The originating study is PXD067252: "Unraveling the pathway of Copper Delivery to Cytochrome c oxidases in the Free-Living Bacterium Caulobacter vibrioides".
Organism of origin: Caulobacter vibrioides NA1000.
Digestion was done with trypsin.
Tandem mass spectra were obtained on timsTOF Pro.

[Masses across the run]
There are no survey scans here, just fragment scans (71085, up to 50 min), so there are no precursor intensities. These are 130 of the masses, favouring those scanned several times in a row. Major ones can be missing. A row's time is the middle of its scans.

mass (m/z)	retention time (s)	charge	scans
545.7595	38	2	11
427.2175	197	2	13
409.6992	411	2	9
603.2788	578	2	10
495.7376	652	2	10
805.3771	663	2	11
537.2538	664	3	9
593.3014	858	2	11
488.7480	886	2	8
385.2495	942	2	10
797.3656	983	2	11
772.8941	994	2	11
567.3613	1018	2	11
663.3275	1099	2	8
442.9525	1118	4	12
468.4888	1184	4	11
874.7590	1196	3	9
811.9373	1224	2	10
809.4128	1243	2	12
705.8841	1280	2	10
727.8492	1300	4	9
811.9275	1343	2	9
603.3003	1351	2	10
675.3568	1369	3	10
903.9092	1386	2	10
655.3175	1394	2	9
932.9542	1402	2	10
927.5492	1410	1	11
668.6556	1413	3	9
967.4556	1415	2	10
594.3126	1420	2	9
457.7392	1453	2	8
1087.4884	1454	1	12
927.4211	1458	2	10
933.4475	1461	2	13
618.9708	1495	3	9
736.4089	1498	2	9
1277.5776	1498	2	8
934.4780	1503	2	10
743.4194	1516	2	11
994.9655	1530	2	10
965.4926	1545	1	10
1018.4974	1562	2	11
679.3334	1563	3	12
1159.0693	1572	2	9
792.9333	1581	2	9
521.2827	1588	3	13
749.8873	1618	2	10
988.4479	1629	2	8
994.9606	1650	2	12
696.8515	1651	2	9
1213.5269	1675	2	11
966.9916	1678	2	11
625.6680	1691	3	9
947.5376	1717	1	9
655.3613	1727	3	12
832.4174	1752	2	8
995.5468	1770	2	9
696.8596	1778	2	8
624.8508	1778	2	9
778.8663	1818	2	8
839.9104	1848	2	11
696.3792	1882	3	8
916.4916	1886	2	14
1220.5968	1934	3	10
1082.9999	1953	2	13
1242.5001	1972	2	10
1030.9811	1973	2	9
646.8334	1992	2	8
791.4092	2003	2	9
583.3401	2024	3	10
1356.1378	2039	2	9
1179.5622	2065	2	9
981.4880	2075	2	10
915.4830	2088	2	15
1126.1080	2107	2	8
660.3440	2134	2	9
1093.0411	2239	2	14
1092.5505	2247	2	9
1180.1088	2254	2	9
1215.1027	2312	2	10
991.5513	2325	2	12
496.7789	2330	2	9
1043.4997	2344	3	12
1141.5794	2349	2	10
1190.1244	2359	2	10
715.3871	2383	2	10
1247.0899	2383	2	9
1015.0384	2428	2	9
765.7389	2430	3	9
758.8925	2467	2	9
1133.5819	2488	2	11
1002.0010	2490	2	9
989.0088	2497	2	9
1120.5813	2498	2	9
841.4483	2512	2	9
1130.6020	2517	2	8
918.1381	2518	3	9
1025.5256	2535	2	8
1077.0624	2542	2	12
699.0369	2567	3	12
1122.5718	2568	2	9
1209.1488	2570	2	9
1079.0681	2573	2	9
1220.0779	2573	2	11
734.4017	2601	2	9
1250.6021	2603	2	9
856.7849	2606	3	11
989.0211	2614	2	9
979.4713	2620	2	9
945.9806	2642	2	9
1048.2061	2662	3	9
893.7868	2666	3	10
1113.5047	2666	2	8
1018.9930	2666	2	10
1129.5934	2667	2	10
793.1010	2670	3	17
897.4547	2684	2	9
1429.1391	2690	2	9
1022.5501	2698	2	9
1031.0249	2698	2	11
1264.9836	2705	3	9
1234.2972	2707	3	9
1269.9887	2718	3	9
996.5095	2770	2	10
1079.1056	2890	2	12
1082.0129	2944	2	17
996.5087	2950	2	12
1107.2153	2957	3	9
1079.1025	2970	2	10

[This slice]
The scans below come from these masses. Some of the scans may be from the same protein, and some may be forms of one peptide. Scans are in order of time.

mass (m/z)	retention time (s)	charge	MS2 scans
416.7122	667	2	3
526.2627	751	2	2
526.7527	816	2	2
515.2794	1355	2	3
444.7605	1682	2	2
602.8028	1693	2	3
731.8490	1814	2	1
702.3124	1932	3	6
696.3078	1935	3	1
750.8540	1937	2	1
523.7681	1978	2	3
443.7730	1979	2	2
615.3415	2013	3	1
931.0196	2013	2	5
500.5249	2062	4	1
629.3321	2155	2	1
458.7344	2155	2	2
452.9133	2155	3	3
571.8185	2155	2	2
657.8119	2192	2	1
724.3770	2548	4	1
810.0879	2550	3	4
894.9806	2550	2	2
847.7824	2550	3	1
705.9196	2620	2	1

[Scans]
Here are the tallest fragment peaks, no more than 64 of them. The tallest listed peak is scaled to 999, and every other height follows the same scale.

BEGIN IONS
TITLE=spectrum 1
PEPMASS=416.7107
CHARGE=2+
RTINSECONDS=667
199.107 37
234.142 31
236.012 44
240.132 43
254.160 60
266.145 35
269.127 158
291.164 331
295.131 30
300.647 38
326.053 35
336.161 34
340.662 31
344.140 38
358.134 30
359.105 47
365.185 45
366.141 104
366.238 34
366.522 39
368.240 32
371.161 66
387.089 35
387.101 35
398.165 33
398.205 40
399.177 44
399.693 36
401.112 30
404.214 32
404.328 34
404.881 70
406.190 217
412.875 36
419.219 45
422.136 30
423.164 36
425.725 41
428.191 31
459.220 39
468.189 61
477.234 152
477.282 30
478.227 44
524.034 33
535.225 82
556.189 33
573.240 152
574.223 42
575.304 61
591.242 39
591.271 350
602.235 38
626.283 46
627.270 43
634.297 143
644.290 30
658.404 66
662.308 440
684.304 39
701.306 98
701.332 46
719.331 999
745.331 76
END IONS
Suggested sequence: LGANADGSK (99%)
Peak annotations: 234.14 = y2; 291.16 = y3; 358.13 = int(NADG); 406.19 = y4; 459.22 = y5-H2O; 477.23 = y5; 591.27 = y6; 644.29 = y7-H2O; 662.31 = y7; 701.33 = y8-H2O; 719.33 = y8

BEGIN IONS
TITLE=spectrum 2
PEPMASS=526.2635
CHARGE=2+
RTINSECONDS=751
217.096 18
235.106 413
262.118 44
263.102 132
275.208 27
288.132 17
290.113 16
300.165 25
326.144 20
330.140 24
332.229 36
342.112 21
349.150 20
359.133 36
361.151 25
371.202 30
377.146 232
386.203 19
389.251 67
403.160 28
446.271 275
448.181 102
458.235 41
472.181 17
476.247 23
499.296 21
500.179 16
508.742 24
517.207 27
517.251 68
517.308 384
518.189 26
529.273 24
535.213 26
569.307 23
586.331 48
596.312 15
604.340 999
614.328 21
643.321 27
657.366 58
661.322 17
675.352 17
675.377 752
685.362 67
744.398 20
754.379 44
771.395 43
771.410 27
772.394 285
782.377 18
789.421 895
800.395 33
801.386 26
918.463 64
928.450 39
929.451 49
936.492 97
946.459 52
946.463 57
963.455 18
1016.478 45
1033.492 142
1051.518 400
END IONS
Suggested sequence: DFNASAGGGKK (99%)
Peak annotations: 235.11 = a2; 262.12 = int(FN); 263.10 = b2; 275.21 = y2; 300.17 = int(GGGK); 332.23 = y3; 349.15 = a3; 359.13 = b3-H2O; 377.15 = b3; 389.25 = y4; 446.27 = y5; 448.18 = b4; 517.21 = b5-H2O; 517.25 = prec-H2O++; 517.31 = y6; 518.19 = b5-NH3; 535.21 = b5; 586.33 = y7-H2O; 604.34 = y7; 657.37 = y8-H2O; 675.38 = y8; 771.41 = y9-H2O; 772.39 = y9-NH3; 789.42 = y9; 936.49 = y10; 1051.52 = prec

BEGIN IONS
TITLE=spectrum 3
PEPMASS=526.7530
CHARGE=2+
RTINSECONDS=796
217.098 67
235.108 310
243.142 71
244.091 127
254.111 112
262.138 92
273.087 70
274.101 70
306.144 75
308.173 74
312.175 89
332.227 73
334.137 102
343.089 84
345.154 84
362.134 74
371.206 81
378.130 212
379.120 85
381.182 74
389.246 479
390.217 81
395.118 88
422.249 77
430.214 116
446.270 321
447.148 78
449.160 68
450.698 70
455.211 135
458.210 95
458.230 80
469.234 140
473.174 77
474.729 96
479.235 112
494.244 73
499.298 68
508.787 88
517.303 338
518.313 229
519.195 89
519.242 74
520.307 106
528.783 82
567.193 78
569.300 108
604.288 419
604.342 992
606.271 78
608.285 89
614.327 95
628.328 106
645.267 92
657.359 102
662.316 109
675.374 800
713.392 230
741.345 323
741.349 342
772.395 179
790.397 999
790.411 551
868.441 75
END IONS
Relative to scan 2, the neutral mass is about 0.98 Da heavier. Recurring here: scan 2's y3, y4, y5, y6, y7 and y8. Shifted by that mass: that scan's b3 to 378.13, b4 to 449.16, y9 to 790.41.
Suggested sequence: DFN[+0.9840]ASAGGGKK (99%)
Peak annotations: 235.11 = a2; 243.14 = int(GGK); 274.10 = int(N[+0.9840]AS); 332.23 = y3; 334.14 = int(FN[+0.9840]A); 378.13 = b3; 389.25 = y4; 446.27 = y5; 449.16 = b4; 469.23 = y10++; 517.30 = y6; 604.34 = y7; 657.36 = y8-H2O; 675.37 = y8; 772.40 = y9-H2O; 790.41 = y9

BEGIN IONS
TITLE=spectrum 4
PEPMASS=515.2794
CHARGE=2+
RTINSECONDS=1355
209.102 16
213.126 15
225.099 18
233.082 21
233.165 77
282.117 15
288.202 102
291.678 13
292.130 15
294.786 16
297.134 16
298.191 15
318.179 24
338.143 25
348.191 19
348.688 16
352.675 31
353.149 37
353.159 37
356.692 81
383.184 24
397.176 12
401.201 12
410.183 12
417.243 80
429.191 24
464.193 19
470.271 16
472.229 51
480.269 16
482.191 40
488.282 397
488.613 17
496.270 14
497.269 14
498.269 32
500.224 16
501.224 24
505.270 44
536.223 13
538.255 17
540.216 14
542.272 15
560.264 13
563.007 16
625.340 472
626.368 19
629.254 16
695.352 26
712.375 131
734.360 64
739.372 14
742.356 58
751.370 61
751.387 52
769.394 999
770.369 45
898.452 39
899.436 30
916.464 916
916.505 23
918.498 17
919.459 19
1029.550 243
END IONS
Suggested sequence: IFGSHAELR (99%)
Peak annotations: 209.10 = int(HA); 225.10 = int(SH); 233.17 = a2; 282.12 = int(GSH); 288.20 = y2; 292.13 = int(FGS); 318.18 = b3; 338.14 = int(HAE); 353.16 = int(GSHA); 356.69 = y6++; 417.24 = y3; 470.27 = y4-H2O; 488.28 = y4; 542.27 = b5; 625.34 = y5; 695.35 = y6-NH3; 712.38 = y6; 742.36 = b7; 751.39 = y7-H2O; 769.39 = y7; 898.45 = y8-H2O; 899.44 = y8-NH3; 916.46 = y8; 1029.55 = prec

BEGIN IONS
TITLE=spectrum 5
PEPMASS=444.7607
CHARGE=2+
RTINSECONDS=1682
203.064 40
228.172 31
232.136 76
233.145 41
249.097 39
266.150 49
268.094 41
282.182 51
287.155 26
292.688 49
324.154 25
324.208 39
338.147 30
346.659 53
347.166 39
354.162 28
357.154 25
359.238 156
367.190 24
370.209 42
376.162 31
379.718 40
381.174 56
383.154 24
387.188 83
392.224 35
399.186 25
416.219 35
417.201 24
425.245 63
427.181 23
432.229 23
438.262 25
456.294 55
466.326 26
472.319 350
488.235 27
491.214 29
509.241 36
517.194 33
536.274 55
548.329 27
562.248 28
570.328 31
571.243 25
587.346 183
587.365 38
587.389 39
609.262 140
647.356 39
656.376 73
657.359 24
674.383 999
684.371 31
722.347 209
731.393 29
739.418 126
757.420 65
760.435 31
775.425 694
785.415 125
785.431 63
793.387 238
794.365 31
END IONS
Suggested sequence: LTSDLALR (99%)
Peak annotations: 203.06 = int(SD); 359.24 = y3; 399.19 = b4-H2O; 417.20 = b4; 472.32 = y4; 570.33 = y5-NH3; 587.35 = y5; 656.38 = y6-H2O; 657.36 = y6-NH3; 674.38 = y6; 757.42 = y7-H2O; 775.43 = y7

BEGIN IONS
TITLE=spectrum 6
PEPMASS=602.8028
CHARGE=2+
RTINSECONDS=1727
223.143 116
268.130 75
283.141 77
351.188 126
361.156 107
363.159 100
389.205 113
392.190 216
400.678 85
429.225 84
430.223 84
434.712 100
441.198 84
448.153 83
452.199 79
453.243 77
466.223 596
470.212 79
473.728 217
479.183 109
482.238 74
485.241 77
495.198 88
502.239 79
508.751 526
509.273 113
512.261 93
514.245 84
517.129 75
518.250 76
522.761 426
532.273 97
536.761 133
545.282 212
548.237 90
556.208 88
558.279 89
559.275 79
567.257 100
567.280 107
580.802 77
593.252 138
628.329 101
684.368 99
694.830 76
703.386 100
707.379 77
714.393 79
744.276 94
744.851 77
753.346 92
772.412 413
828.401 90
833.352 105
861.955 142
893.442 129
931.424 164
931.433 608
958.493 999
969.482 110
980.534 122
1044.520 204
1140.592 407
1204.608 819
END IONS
Suggested sequence: VM[+15.9949]NADRLDLAA (99%)
Peak annotations: 361.16 = b3; 389.21 = y4; 448.15 = int(M[+15.9949]NAD); 466.22 = b8++; 514.25 = b9-NH3++; 522.76 = b9++; 558.28 = b10++; 931.43 = b8; 958.49 = y9; 1044.52 = b9; 1204.61 = prec

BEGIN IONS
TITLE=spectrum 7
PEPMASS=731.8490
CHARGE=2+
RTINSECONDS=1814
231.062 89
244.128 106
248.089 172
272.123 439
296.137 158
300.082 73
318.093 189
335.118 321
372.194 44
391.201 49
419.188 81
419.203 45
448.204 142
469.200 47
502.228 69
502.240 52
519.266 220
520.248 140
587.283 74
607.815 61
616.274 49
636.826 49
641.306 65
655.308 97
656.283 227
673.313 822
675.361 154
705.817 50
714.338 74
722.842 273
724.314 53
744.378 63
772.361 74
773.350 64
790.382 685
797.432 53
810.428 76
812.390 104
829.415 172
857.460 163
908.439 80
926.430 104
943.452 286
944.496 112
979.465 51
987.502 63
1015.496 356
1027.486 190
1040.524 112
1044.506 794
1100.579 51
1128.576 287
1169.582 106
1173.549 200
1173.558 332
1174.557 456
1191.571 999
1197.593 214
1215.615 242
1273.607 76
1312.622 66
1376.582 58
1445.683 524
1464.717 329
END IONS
Suggested sequence: DGVFTNRPGALSND (99%)
Peak annotations: 231.06 = y2-NH3; 244.13 = a3; 248.09 = y2; 272.12 = b3; 318.09 = y3-NH3; 335.12 = y3; 419.19 = b4; 448.20 = y4; 502.23 = b5-H2O; 519.27 = int(FTNR); 587.28 = y11-H2O++; 616.27 = b6-H2O; 636.83 = y12-H2O++; 655.31 = y7-H2O; 656.28 = y7-NH3; 673.31 = y7; 722.84 = prec-H2O++; 772.36 = b7-H2O; 773.35 = b7-NH3; 790.38 = b7; 812.39 = y8-NH3; 829.42 = y8; 943.45 = y9; 987.50 = a10; 1015.50 = b10; 1027.49 = y10-NH3; 1044.51 = y10; 1100.58 = a11; 1128.58 = b11; 1173.56 = y11-H2O; 1174.56 = y11-NH3; 1191.57 = y11; 1197.59 = b12-H2O; 1215.62 = b12; 1273.61 = y12-NH3; 1312.62 = b13-NH3

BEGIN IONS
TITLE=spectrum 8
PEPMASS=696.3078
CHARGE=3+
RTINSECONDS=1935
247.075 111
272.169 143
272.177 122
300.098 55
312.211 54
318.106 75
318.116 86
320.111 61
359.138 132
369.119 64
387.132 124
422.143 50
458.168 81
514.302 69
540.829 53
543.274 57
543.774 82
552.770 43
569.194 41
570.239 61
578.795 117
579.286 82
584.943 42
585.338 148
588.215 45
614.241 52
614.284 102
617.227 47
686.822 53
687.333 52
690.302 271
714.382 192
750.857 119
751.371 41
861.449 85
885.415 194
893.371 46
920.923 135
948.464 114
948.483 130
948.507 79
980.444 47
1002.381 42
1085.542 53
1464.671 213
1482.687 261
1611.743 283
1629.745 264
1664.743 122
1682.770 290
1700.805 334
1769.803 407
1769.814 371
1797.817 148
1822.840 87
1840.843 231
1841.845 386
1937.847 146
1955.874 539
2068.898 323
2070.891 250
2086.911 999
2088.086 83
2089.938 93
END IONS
Suggested sequence: MDAS[-18.0106]AEQTDAHSFEALEPR (70%); MDASAE[-18.0106]QTDAHSFEALEPR (15%)
The doubt is over which residue is modified.
Peak annotations, taking the likeliest candidate: 247.08 = b2; 272.17 = y2; 300.10 = b3-H2O; 318.12 = b3; 359.14 = a4; 369.12 = b4-H2O; 387.13 = b4; 458.17 = b5; 514.30 = y4; 543.27 = y9++; 569.19 = b6-H2O; 578.80 = y10++; 585.34 = y5; 614.28 = y17+++; 686.82 = y12++; 690.30 = prec-H2O+++; 714.38 = y6; 750.86 = y13++; 861.45 = y7; 885.42 = y16++; 920.92 = y17++; 948.48 = y8; 1002.38 = b10; 1085.54 = y9; 1482.69 = y13-H2O; 1611.74 = y14-H2O; 1629.75 = y14; 1682.77 = y15-H2O; 1700.81 = y15; 1769.81 = y16; 1822.84 = y17-H2O; 1840.84 = y17; 1841.85 = y17 13C; 1937.85 = y18-H2O; 1955.87 = y18; 2086.91 = prec

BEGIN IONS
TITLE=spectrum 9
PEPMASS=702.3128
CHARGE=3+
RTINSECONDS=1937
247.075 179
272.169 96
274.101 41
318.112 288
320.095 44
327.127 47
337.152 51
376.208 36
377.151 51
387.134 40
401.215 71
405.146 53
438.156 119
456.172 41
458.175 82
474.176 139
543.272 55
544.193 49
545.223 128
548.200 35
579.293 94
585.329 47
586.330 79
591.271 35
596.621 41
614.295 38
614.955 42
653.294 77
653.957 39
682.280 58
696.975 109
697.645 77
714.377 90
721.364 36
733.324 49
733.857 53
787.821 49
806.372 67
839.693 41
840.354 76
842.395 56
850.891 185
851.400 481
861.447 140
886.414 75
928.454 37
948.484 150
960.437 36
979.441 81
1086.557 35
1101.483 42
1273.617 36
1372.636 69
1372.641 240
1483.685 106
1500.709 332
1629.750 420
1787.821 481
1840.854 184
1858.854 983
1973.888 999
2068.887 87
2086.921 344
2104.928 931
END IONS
Suggested sequence: MDASAEQTDAHSFEALEPR (99%)
Peak annotations: 247.08 = b2; 272.17 = y2; 274.10 = int(DAS); 318.11 = b3; 377.15 = a4; 387.13 = b4-H2O; 401.22 = y3; 405.15 = b4; 458.18 = b5-H2O; 543.27 = y9++; 585.33 = y5; 714.38 = y6; 806.37 = y14-H2O++; 850.89 = y15++; 861.45 = y7; 948.48 = y8; 1372.64 = y12; 1483.69 = y13-NH3; 1500.71 = y13; 1629.75 = y14; 1787.82 = y16; 1840.85 = y17-H2O; 1858.85 = y17; 1973.89 = y18; 2104.93 = prec

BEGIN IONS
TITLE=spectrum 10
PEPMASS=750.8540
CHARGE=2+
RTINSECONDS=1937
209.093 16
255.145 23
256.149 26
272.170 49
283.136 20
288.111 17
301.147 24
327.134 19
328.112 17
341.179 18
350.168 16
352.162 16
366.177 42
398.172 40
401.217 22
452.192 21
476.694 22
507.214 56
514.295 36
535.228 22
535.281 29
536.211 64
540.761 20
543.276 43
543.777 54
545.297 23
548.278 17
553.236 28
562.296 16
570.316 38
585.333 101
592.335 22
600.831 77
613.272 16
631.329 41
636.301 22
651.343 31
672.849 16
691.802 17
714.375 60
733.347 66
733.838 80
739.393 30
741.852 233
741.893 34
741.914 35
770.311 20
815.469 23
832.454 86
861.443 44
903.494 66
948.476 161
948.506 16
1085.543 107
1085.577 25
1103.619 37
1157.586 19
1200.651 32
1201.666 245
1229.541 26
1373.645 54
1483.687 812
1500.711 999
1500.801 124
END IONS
Relative to scan 9, the neutral mass is about 604.22 Da lighter. Shared peaks include scan 9's y2, y3, y5, y6, y7, y8 and y9++.
Suggested sequence: QTDAHSFEALEPR (99%)
Peak annotations: 255.15 = y2-NH3; 272.17 = y2; 327.13 = b3-H2O; 328.11 = b3-NH3; 398.17 = b4-H2O; 401.22 = y3; 514.30 = y4; 535.23 = b5-H2O; 536.21 = b5-NH3; 543.28 = y9++; 543.78 = y9++ 13C; 553.24 = b5; 585.33 = y5; 636.30 = y11++; 714.38 = y6; 741.85 = prec-H2O++; 770.31 = b7-NH3; 861.44 = y7; 948.48 = y8; 1085.54 = y9; 1229.54 = b11; 1500.71 = prec

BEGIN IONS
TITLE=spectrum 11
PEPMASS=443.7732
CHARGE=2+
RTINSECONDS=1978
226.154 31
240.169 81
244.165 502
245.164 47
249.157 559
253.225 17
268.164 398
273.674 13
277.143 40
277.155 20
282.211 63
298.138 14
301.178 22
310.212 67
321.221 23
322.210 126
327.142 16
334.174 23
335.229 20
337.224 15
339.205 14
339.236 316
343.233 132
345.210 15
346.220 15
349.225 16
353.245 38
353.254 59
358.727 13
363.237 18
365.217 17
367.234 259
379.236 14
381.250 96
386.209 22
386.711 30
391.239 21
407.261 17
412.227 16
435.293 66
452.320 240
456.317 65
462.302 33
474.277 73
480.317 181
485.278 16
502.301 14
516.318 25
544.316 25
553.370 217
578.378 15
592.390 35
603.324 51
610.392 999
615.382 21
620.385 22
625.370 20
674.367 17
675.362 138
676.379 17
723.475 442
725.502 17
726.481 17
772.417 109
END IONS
Suggested sequence: YLGPLVPK (99%)
Peak annotations: 226.15 = y2-H2O; 244.17 = y2; 249.16 = a2; 268.16 = int(LGP); 277.16 = b2; 310.21 = int(PLV); 334.17 = b3; 343.23 = y3; 367.23 = int(GPLV); 381.25 = int(LGPL); 456.32 = y4; 516.32 = a5; 544.32 = b5; 553.37 = y5; 610.39 = y6; 625.37 = b6-H2O; 723.48 = y7

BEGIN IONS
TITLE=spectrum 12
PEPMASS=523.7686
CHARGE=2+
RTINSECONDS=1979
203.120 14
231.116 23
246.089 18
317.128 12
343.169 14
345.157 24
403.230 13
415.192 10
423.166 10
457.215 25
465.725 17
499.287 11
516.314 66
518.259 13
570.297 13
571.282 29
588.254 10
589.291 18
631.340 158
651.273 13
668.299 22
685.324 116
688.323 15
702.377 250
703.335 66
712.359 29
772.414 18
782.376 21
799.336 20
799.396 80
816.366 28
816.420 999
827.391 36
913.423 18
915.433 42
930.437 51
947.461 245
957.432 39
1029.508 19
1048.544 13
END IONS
Suggested sequence: VMNADRLDL (98%)
Peak annotations: 203.12 = a2; 231.12 = b2; 246.09 = int(MN); 317.13 = int(MNA); 345.16 = b3; 457.22 = int(NADR); 465.73 = y8-NH3++; 499.29 = y4-NH3; 516.31 = y4; 631.34 = y5; 702.38 = y6; 799.40 = y7-NH3; 816.42 = y7; 915.43 = b8; 930.44 = y8-NH3; 947.46 = y8

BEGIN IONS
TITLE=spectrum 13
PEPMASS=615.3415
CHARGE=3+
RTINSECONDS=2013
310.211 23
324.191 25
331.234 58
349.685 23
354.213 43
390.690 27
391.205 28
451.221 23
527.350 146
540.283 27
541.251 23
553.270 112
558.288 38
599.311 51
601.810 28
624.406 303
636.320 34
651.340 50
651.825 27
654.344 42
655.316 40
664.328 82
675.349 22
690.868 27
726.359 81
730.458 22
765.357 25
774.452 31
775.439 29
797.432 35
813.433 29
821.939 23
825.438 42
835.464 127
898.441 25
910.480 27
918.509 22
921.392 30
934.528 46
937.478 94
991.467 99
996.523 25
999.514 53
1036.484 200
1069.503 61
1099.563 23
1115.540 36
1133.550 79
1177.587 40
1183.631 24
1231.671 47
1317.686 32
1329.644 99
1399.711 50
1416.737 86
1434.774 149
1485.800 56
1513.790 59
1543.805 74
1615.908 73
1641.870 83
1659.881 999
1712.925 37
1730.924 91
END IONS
Suggested sequence: LAPQKDWAVN[-17.0265]NPPVLAK (35%); LAPQKDWAVNN[-17.0265]PPVLAK (35%); something else (30%)
The doubt is over which residue is modified.
Peak annotations, taking the likeliest candidate: 310.21 = int(PVL); 331.23 = y3; 354.21 = int(PQK); 527.35 = y5; 601.81 = b11-H2O++; 624.41 = y6; 655.32 = int(PQKDW); 726.36 = int(PQKDWA); 821.94 = y15-NH3++; 835.46 = y8; 910.48 = b8; 934.53 = y9; 1434.77 = y13; 1513.79 = b14; 1641.87 = y15-H2O; 1659.88 = y15; 1712.93 = y16-H2O; 1730.92 = y16

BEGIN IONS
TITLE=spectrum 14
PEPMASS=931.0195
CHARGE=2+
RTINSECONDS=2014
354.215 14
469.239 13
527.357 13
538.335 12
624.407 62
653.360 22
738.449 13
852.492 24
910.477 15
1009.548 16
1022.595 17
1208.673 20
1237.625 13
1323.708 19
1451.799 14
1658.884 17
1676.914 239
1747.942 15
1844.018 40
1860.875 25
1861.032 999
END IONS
Suggested sequence: LAPQKDWAVNNPPVLAK (99%)
Peak annotations: 354.22 = int(PQK); 469.24 = int(PQKD); 527.36 = y5; 538.34 = b5; 624.41 = y6; 653.36 = b6; 738.45 = y7; 852.49 = y8; 910.48 = b8; 1009.55 = b9; 1022.60 = y10; 1208.67 = y11; 1237.63 = b11; 1323.71 = y12; 1451.80 = y13; 1658.88 = y15-H2O; 1676.91 = y15; 1747.94 = y16; 1861.03 = prec

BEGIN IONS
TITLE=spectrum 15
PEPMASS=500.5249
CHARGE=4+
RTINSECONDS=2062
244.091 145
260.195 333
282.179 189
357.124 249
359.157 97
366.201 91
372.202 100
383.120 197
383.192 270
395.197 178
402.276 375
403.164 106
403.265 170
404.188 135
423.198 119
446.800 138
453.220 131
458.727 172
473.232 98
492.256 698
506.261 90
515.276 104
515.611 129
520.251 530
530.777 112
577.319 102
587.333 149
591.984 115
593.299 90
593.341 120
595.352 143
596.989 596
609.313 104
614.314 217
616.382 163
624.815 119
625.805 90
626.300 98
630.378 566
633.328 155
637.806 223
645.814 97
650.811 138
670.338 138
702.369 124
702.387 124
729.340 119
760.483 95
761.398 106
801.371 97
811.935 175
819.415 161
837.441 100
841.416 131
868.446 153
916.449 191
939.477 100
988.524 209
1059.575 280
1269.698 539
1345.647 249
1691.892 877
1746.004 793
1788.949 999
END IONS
Suggested sequence: PIPAVDHPLADDKDIAALK (98%)
Peak annotations: 260.20 = y2; 282.18 = int(IPA); 359.16 = int(DDK); 383.19 = int(PAVD); 402.28 = y4; 423.20 = int(AVDH); 520.25 = int(PAVDH); 596.99 = y17+++; 630.38 = y6; 761.40 = y14++; 837.44 = y16-H2O++; 988.52 = y9; 1059.58 = y10; 1269.70 = y12; 1691.89 = y16; 1788.95 = y17

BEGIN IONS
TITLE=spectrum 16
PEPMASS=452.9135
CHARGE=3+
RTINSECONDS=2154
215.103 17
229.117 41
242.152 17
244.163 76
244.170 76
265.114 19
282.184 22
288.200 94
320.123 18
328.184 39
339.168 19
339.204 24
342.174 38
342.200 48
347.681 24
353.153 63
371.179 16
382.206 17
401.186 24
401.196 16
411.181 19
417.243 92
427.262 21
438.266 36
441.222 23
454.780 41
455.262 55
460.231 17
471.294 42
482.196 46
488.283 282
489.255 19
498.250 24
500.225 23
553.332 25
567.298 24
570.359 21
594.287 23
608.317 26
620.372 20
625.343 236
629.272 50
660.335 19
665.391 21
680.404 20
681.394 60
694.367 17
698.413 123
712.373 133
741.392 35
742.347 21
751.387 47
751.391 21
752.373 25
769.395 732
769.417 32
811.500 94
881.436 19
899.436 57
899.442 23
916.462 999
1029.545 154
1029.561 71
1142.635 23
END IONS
Relative to scan 4, this peptide measures about 327.17 Da heavier. Shared peaks include that scan's y2, y3, y4, y5, y6, y7 and y8.
Suggested sequence: VDLIFGSHAELR (99%)
Peak annotations: 215.10 = b2; 229.12 = int(DL); 288.20 = y2; 328.18 = b3; 342.20 = int(DLI); 347.68 = y6-H2O++; 353.15 = int(GSHA); 417.24 = y3; 488.28 = y4; 608.32 = y5-NH3; 625.34 = y5; 694.37 = y6-H2O; 712.37 = y6; 751.39 = y7-H2O; 752.37 = y7-NH3; 769.40 = y7; 899.44 = y8-NH3; 916.46 = y8; 1029.55 = y9; 1142.64 = y10

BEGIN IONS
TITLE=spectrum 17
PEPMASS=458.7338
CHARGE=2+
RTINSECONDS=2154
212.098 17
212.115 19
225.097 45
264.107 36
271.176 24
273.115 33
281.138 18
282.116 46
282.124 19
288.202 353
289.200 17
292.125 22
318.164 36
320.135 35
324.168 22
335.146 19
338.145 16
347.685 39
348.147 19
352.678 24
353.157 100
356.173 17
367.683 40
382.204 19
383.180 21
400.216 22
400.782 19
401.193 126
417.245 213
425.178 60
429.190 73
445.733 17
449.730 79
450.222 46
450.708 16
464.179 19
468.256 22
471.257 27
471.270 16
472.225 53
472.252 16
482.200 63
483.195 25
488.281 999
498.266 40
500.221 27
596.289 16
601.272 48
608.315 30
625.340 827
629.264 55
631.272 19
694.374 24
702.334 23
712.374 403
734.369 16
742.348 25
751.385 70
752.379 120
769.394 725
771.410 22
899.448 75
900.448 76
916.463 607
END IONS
Compared with scan 4, this peptide measures about 113.09 Da lighter. The peaks in common include scan 4's y2, y3, y4, y5, y6 and y7. Shifted by that mass: that scan's b5 to 429.19 (b4 here), b7 to 629.26 (b6 here).
Suggested sequence: FGSHAELR (99%)
Peak annotations: 225.10 = int(SH); 271.18 = y2-NH3; 288.20 = y2; 292.13 = b3; 320.14 = int(HAE-H2O); 338.15 = int(HAE); 347.69 = y6-H2O++; 353.16 = int(GSHA); 400.22 = y3-NH3; 401.19 = a4; 417.25 = y3; 425.18 = int(SHAE); 429.19 = b4; 449.73 = prec-H2O++; 450.22 = prec-NH3++; 471.26 = y4-NH3; 472.23 = a5; 488.28 = y4; 500.22 = b5; 601.27 = a6; 608.32 = y5-NH3; 625.34 = y5; 629.26 = b6; 712.37 = y6; 742.35 = b7; 751.39 = y7-H2O; 769.39 = y7; 916.46 = prec

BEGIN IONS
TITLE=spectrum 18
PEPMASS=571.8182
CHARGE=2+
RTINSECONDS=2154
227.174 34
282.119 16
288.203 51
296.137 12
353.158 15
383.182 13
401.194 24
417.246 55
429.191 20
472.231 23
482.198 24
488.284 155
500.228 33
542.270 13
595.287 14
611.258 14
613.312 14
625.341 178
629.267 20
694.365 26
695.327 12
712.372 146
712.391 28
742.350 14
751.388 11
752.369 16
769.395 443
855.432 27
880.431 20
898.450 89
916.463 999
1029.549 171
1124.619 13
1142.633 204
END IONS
Compared with scan 4, the neutral mass is about 113.08 Da heavier. Shared peaks include that scan's y2, y3, y4, y5, y6, y7 and y8. Moved by the same mass: scan 4's b7 to 855.43 (b8 here).
Suggested sequence: LIFGSHAELR (99%)
Peak annotations: 227.17 = b2; 282.12 = int(GSH); 288.20 = y2; 296.14 = int(SHA); 353.16 = int(GSHA); 417.25 = y3; 429.19 = int(FGSH); 488.28 = y4; 625.34 = y5; 694.37 = y6-H2O; 712.37 = y6; 751.39 = y7-H2O; 752.37 = y7-NH3; 769.40 = y7; 855.43 = b8; 898.45 = y8-H2O; 916.46 = y8; 1029.55 = y9; 1142.63 = prec

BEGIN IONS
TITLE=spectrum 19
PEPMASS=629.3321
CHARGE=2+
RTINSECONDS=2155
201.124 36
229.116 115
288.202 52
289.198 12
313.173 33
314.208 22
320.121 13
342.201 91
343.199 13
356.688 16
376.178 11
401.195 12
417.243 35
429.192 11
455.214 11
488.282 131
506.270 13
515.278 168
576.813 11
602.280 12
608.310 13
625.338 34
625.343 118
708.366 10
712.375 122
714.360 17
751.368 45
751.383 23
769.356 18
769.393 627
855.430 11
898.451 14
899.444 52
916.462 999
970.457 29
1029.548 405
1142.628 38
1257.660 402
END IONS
Relative to scan 16, this peptide measures about 99.07 Da lighter. Recurring here: scan 16's y3, y4, y5, y6, y7, y8, y9 and y10. Shifted by that mass: scan 16's b3 to 229.12 (b2 here).
Suggested sequence: DLIFGSHAELR (99%)
Peak annotations: 201.12 = a2; 229.12 = b2; 288.20 = y2; 313.17 = y5++; 314.21 = a3; 342.20 = b3; 356.69 = y6++; 417.24 = y3; 488.28 = y4; 506.27 = y9-H2O++; 515.28 = y9++; 608.31 = y5-NH3; 625.34 = y5; 712.38 = y6; 751.38 = y7-H2O; 769.39 = y7; 898.45 = y8-H2O; 899.44 = y8-NH3; 916.46 = y8; 970.46 = b9; 1029.55 = y9; 1142.63 = y10; 1257.66 = prec

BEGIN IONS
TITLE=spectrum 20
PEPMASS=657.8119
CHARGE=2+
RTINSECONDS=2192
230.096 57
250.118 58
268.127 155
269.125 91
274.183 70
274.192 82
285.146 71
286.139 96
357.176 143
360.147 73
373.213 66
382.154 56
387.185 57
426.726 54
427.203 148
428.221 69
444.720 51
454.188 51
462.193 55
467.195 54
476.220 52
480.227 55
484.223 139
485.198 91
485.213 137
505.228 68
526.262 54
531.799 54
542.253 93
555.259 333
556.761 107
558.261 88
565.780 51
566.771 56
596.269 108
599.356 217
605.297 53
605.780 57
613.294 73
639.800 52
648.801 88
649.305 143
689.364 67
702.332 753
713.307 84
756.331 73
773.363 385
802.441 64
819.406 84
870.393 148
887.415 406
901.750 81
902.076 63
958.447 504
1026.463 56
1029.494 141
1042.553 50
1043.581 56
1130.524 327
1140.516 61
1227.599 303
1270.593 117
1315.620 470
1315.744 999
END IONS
Suggested sequence: SPTAANAFAGHDR (99%)
Peak annotations: 268.13 = b3-H2O; 286.14 = b3; 357.18 = b4; 387.19 = y7++; 427.20 = y3; 428.22 = b5; 467.20 = y4-NH3; 484.22 = y4; 526.26 = int(PTAANA); 542.25 = b6; 555.26 = y5; 556.76 = y11-H2O++; 565.78 = y11++; 596.27 = b7-NH3; 605.30 = y12-H2O++; 605.78 = y12-NH3++; 613.29 = b7; 648.80 = prec-H2O++; 649.31 = prec-NH3++; 702.33 = y6; 756.33 = y7-NH3; 773.36 = y7; 870.39 = b10-H2O; 887.42 = y8; 958.45 = y9; 1029.49 = y10; 1130.52 = y11; 1140.52 = b12; 1227.60 = y12

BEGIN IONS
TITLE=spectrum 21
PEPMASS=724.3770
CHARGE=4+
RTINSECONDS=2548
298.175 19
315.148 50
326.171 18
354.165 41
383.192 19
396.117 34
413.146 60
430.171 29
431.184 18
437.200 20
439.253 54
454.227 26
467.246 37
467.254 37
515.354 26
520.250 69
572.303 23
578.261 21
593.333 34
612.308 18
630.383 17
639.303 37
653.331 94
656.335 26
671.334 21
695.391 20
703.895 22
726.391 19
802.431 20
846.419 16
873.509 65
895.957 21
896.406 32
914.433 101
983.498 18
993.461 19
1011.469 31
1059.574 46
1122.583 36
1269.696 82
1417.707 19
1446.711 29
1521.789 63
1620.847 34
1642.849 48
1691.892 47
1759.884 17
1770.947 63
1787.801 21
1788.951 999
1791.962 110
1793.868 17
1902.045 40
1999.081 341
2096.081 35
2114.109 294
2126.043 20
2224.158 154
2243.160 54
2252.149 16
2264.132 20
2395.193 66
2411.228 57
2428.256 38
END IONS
Against scan 15, the neutral mass is about 895.41 Da heavier. The peaks in common include scan 15's y6, y10, y12, y16 and y17.
Suggested sequence: [-18.0106]-EELIWQDPIPAVDHPLADDKDIAALK (65%); something else (35%)
Peak annotations: 326.17 = a3; 354.17 = b3; 383.19 = int(PAVD); 430.17 = int(WQD); 439.25 = a4; 454.23 = int(QDPI); 467.25 = b4; 515.35 = y5; 520.25 = int(PAVDH); 593.33 = int(PIPAVD); 630.38 = y6; 653.33 = b5; 703.90 = y13++; 802.43 = y15-NH3++; 873.51 = y8; 896.41 = b7; 993.46 = b8; 1059.57 = y10; 1269.70 = y12; 1521.79 = y14; 1620.85 = y15; 1691.89 = y16; 1770.95 = y17-H2O; 1788.95 = y17; 1902.05 = y18; 1999.08 = y19; 2096.08 = y20-H2O; 2114.11 = y20; 2224.16 = y21-H2O; 2411.23 = y22-NH3; 2428.26 = y22

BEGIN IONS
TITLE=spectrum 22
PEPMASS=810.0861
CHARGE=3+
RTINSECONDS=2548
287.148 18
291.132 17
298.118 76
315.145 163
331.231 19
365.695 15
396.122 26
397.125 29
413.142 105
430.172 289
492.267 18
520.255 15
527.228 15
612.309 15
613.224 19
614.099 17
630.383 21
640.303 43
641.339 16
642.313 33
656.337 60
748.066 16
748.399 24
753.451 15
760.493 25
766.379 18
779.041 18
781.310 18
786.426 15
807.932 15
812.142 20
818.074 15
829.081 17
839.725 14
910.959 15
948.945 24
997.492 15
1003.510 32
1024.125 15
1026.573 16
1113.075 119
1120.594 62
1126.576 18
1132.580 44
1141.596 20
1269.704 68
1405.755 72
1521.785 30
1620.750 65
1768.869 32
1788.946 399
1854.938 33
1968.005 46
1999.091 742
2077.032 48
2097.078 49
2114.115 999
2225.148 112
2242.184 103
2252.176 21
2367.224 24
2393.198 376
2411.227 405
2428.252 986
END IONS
Relative to scan 15, the neutral mass is about 429.17 Da heavier. The peaks in common include scan 15's y6, y12 and y17.
Suggested sequence: WQDPIPAVDHPLADDKDIAALK (90%)
Peak annotations: 287.15 = a2; 298.12 = b2-NH3; 315.15 = b2; 331.23 = y3; 413.14 = b3-NH3; 430.17 = b3; 520.26 = int(PAVDH); 527.23 = b4; 612.31 = a5; 630.38 = y6; 640.30 = b5; 748.07 = y21+++; 748.40 = y21+++ 13C; 948.95 = b17-NH3++; 1113.08 = y21-NH3++; 1132.58 = b21-H2O++; 1141.60 = b21++; 1269.70 = y12; 1521.79 = y14; 1788.95 = y17; 1999.09 = y19; 2097.08 = y20-NH3; 2114.12 = y20; 2225.15 = y21-NH3; 2242.18 = y21; 2428.25 = prec

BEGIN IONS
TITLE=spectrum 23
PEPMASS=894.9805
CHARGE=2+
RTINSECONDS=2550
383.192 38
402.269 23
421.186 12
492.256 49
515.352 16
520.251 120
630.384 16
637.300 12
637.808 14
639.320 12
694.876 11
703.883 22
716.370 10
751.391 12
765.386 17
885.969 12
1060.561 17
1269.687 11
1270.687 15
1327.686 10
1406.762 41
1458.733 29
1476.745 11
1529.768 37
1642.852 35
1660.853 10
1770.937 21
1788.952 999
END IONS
Relative to scan 15, the neutral mass is about 210.12 Da lighter. The peaks in common include that scan's y4, y6 and y12.
Suggested sequence: PAVDHPLADDKDIAALK (99%)
Peak annotations: 383.19 = b4; 402.27 = y4; 492.26 = a5; 515.35 = y5; 520.25 = b5; 630.38 = y6; 637.81 = b12++; 694.88 = y13-H2O++; 703.88 = y13++; 765.39 = b15++; 885.97 = prec-H2O++; 1269.69 = y12; 1270.69 = y12 13C; 1406.76 = y13; 1458.73 = b14; 1529.77 = b15; 1642.85 = b16; 1788.95 = prec

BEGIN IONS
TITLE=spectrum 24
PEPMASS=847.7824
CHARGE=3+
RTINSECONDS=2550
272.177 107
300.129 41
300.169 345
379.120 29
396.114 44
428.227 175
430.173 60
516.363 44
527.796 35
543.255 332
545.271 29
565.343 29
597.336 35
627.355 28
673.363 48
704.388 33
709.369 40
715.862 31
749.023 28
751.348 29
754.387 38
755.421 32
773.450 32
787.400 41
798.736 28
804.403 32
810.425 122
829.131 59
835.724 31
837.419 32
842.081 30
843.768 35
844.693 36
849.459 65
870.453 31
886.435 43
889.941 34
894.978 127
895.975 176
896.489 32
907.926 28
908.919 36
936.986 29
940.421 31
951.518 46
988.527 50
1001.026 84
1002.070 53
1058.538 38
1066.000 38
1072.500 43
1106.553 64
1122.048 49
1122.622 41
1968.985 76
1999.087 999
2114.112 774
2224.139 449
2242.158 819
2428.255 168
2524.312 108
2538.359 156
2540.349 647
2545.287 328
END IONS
Relative to scan 22, the neutral mass is about 113.09 Da heavier. Shared peaks include scan 22's y19, y20 and y21. Moved by the same mass: that scan's b2 to 428.23 (b3 here), b3 to 543.26 (b4 here).
Suggested sequence: IWQDPIPAVDHPLADDKDIAALK (90%)
Peak annotations: 272.18 = a2; 300.17 = b2; 428.23 = b3; 430.17 = int(WQD); 543.26 = b4; 894.98 = y17++; 951.52 = y18++; 988.53 = y9; 1999.09 = y19; 2114.11 = y20; 2224.14 = y21-H2O; 2242.16 = y21; 2428.26 = y22

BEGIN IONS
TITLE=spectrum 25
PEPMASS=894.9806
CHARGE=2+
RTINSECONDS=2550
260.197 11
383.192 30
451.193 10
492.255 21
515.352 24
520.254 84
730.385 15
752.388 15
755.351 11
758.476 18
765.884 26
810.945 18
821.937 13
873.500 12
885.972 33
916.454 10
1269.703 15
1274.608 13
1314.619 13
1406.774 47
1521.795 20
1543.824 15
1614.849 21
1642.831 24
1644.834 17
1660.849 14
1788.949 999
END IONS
Same precursor as scan 23 and at about the same time. The peaks in common include scan 23's b4, b5, b16, y5, y12 and y13.
Suggested sequence: PAVDHPLADDKDIAALK (99%)
Peak annotations: 260.20 = y2; 383.19 = b4; 492.26 = a5; 515.35 = y5; 520.25 = b5; 730.39 = b7; 752.39 = y14-H2O++; 758.48 = y7; 810.95 = y15++; 821.94 = b16++; 873.50 = y8; 885.97 = prec-H2O++; 916.45 = b9; 1269.70 = y12; 1274.61 = b12; 1406.77 = y13; 1521.80 = y14; 1614.85 = a16; 1642.83 = b16; 1788.95 = prec

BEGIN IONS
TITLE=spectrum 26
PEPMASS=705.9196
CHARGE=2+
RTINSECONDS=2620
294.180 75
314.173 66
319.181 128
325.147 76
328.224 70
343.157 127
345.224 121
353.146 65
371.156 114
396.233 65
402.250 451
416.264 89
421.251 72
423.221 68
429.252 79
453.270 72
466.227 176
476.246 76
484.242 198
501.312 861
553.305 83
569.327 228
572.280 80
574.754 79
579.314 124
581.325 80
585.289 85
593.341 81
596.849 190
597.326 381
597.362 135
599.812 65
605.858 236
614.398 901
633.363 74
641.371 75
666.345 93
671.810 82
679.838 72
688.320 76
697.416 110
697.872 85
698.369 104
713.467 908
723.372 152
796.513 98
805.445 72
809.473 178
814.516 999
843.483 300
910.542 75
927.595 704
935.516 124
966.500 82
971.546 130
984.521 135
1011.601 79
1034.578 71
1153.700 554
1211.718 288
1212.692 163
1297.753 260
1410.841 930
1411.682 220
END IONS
Suggested sequence: LSGPELTVLVGGLR (99%)
Peak annotations: 345.22 = y3; 371.16 = int(SGPE); 402.25 = y4; 466.23 = b5-H2O; 484.24 = b5; 501.31 = y5; 569.33 = a6; 579.31 = b6-H2O; 596.85 = y12-H2O++; 597.33 = b6; 597.36 = y6-NH3; 605.86 = y12++; 614.40 = y6; 697.42 = prec-NH3++; 698.37 = b7; 713.47 = y7; 796.51 = y8-H2O; 814.52 = y8; 910.54 = b9; 927.60 = y9; 1153.70 = y11; 1297.75 = y13; 1410.84 = prec

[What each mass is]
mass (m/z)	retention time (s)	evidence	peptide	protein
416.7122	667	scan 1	LGANADGSK	katG
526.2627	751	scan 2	DFNASAGGGKK	katG
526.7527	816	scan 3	DFN[+0.9840]ASAGGGKK	katG
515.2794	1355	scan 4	IFGSHAELR	katG
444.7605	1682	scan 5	LTSDLALR	katG
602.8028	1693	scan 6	VM[+15.9949]NADRLDLAA	katG
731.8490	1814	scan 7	DGVFTNRPGALSND	katG
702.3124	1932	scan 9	MDASAEQTDAHSFEALEPR	katG
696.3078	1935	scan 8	MDAS[-18.0106]AEQTDAHSFEALEPR (site uncertain)	katG
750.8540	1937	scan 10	QTDAHSFEALEPR	katG
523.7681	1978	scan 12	VMNADRLDL	katG
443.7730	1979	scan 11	YLGPLVPK	katG
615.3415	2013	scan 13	LAPQKDWAVN[-17.0265]NPPVLAK (only a guess)	katG, if the peptide is right
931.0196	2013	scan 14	LAPQKDWAVNNPPVLAK	katG
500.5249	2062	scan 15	PIPAVDHPLADDKDIAALK	katG
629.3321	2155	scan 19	DLIFGSHAELR	katG
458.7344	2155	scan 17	FGSHAELR	katG
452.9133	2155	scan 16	VDLIFGSHAELR	katG
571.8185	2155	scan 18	LIFGSHAELR	katG
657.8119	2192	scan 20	SPTAANAFAGHDR	katG
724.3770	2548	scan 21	[-18.0106]-EELIWQDPIPAVDHPLADDKDIAALK (uncertain)	katG, if the peptide is right
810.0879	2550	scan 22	WQDPIPAVDHPLADDKDIAALK	katG
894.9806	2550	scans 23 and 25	PAVDHPLADDKDIAALK	katG
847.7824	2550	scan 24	IWQDPIPAVDHPLADDKDIAALK	katG
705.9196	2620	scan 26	LSGPELTVLVGGLR	katG

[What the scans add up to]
- Scans 1, 2, 3, 4, 5, 6, 7, 8, 9, 10, 11, 12, 14, 15, 16, 17, 18, 19, 20, 22, 23, 24, 25 and 26: 21 peptides of Catalase-peroxidase (katG, O31066). These scans cover residues 365-372, 413-420, 424-446, 486-502, 513-523, 558-576, 606-619, 621-643, 656-668, 680-691 and 717-727 of its 727 residues. Scans 13 and 21 may belong here too.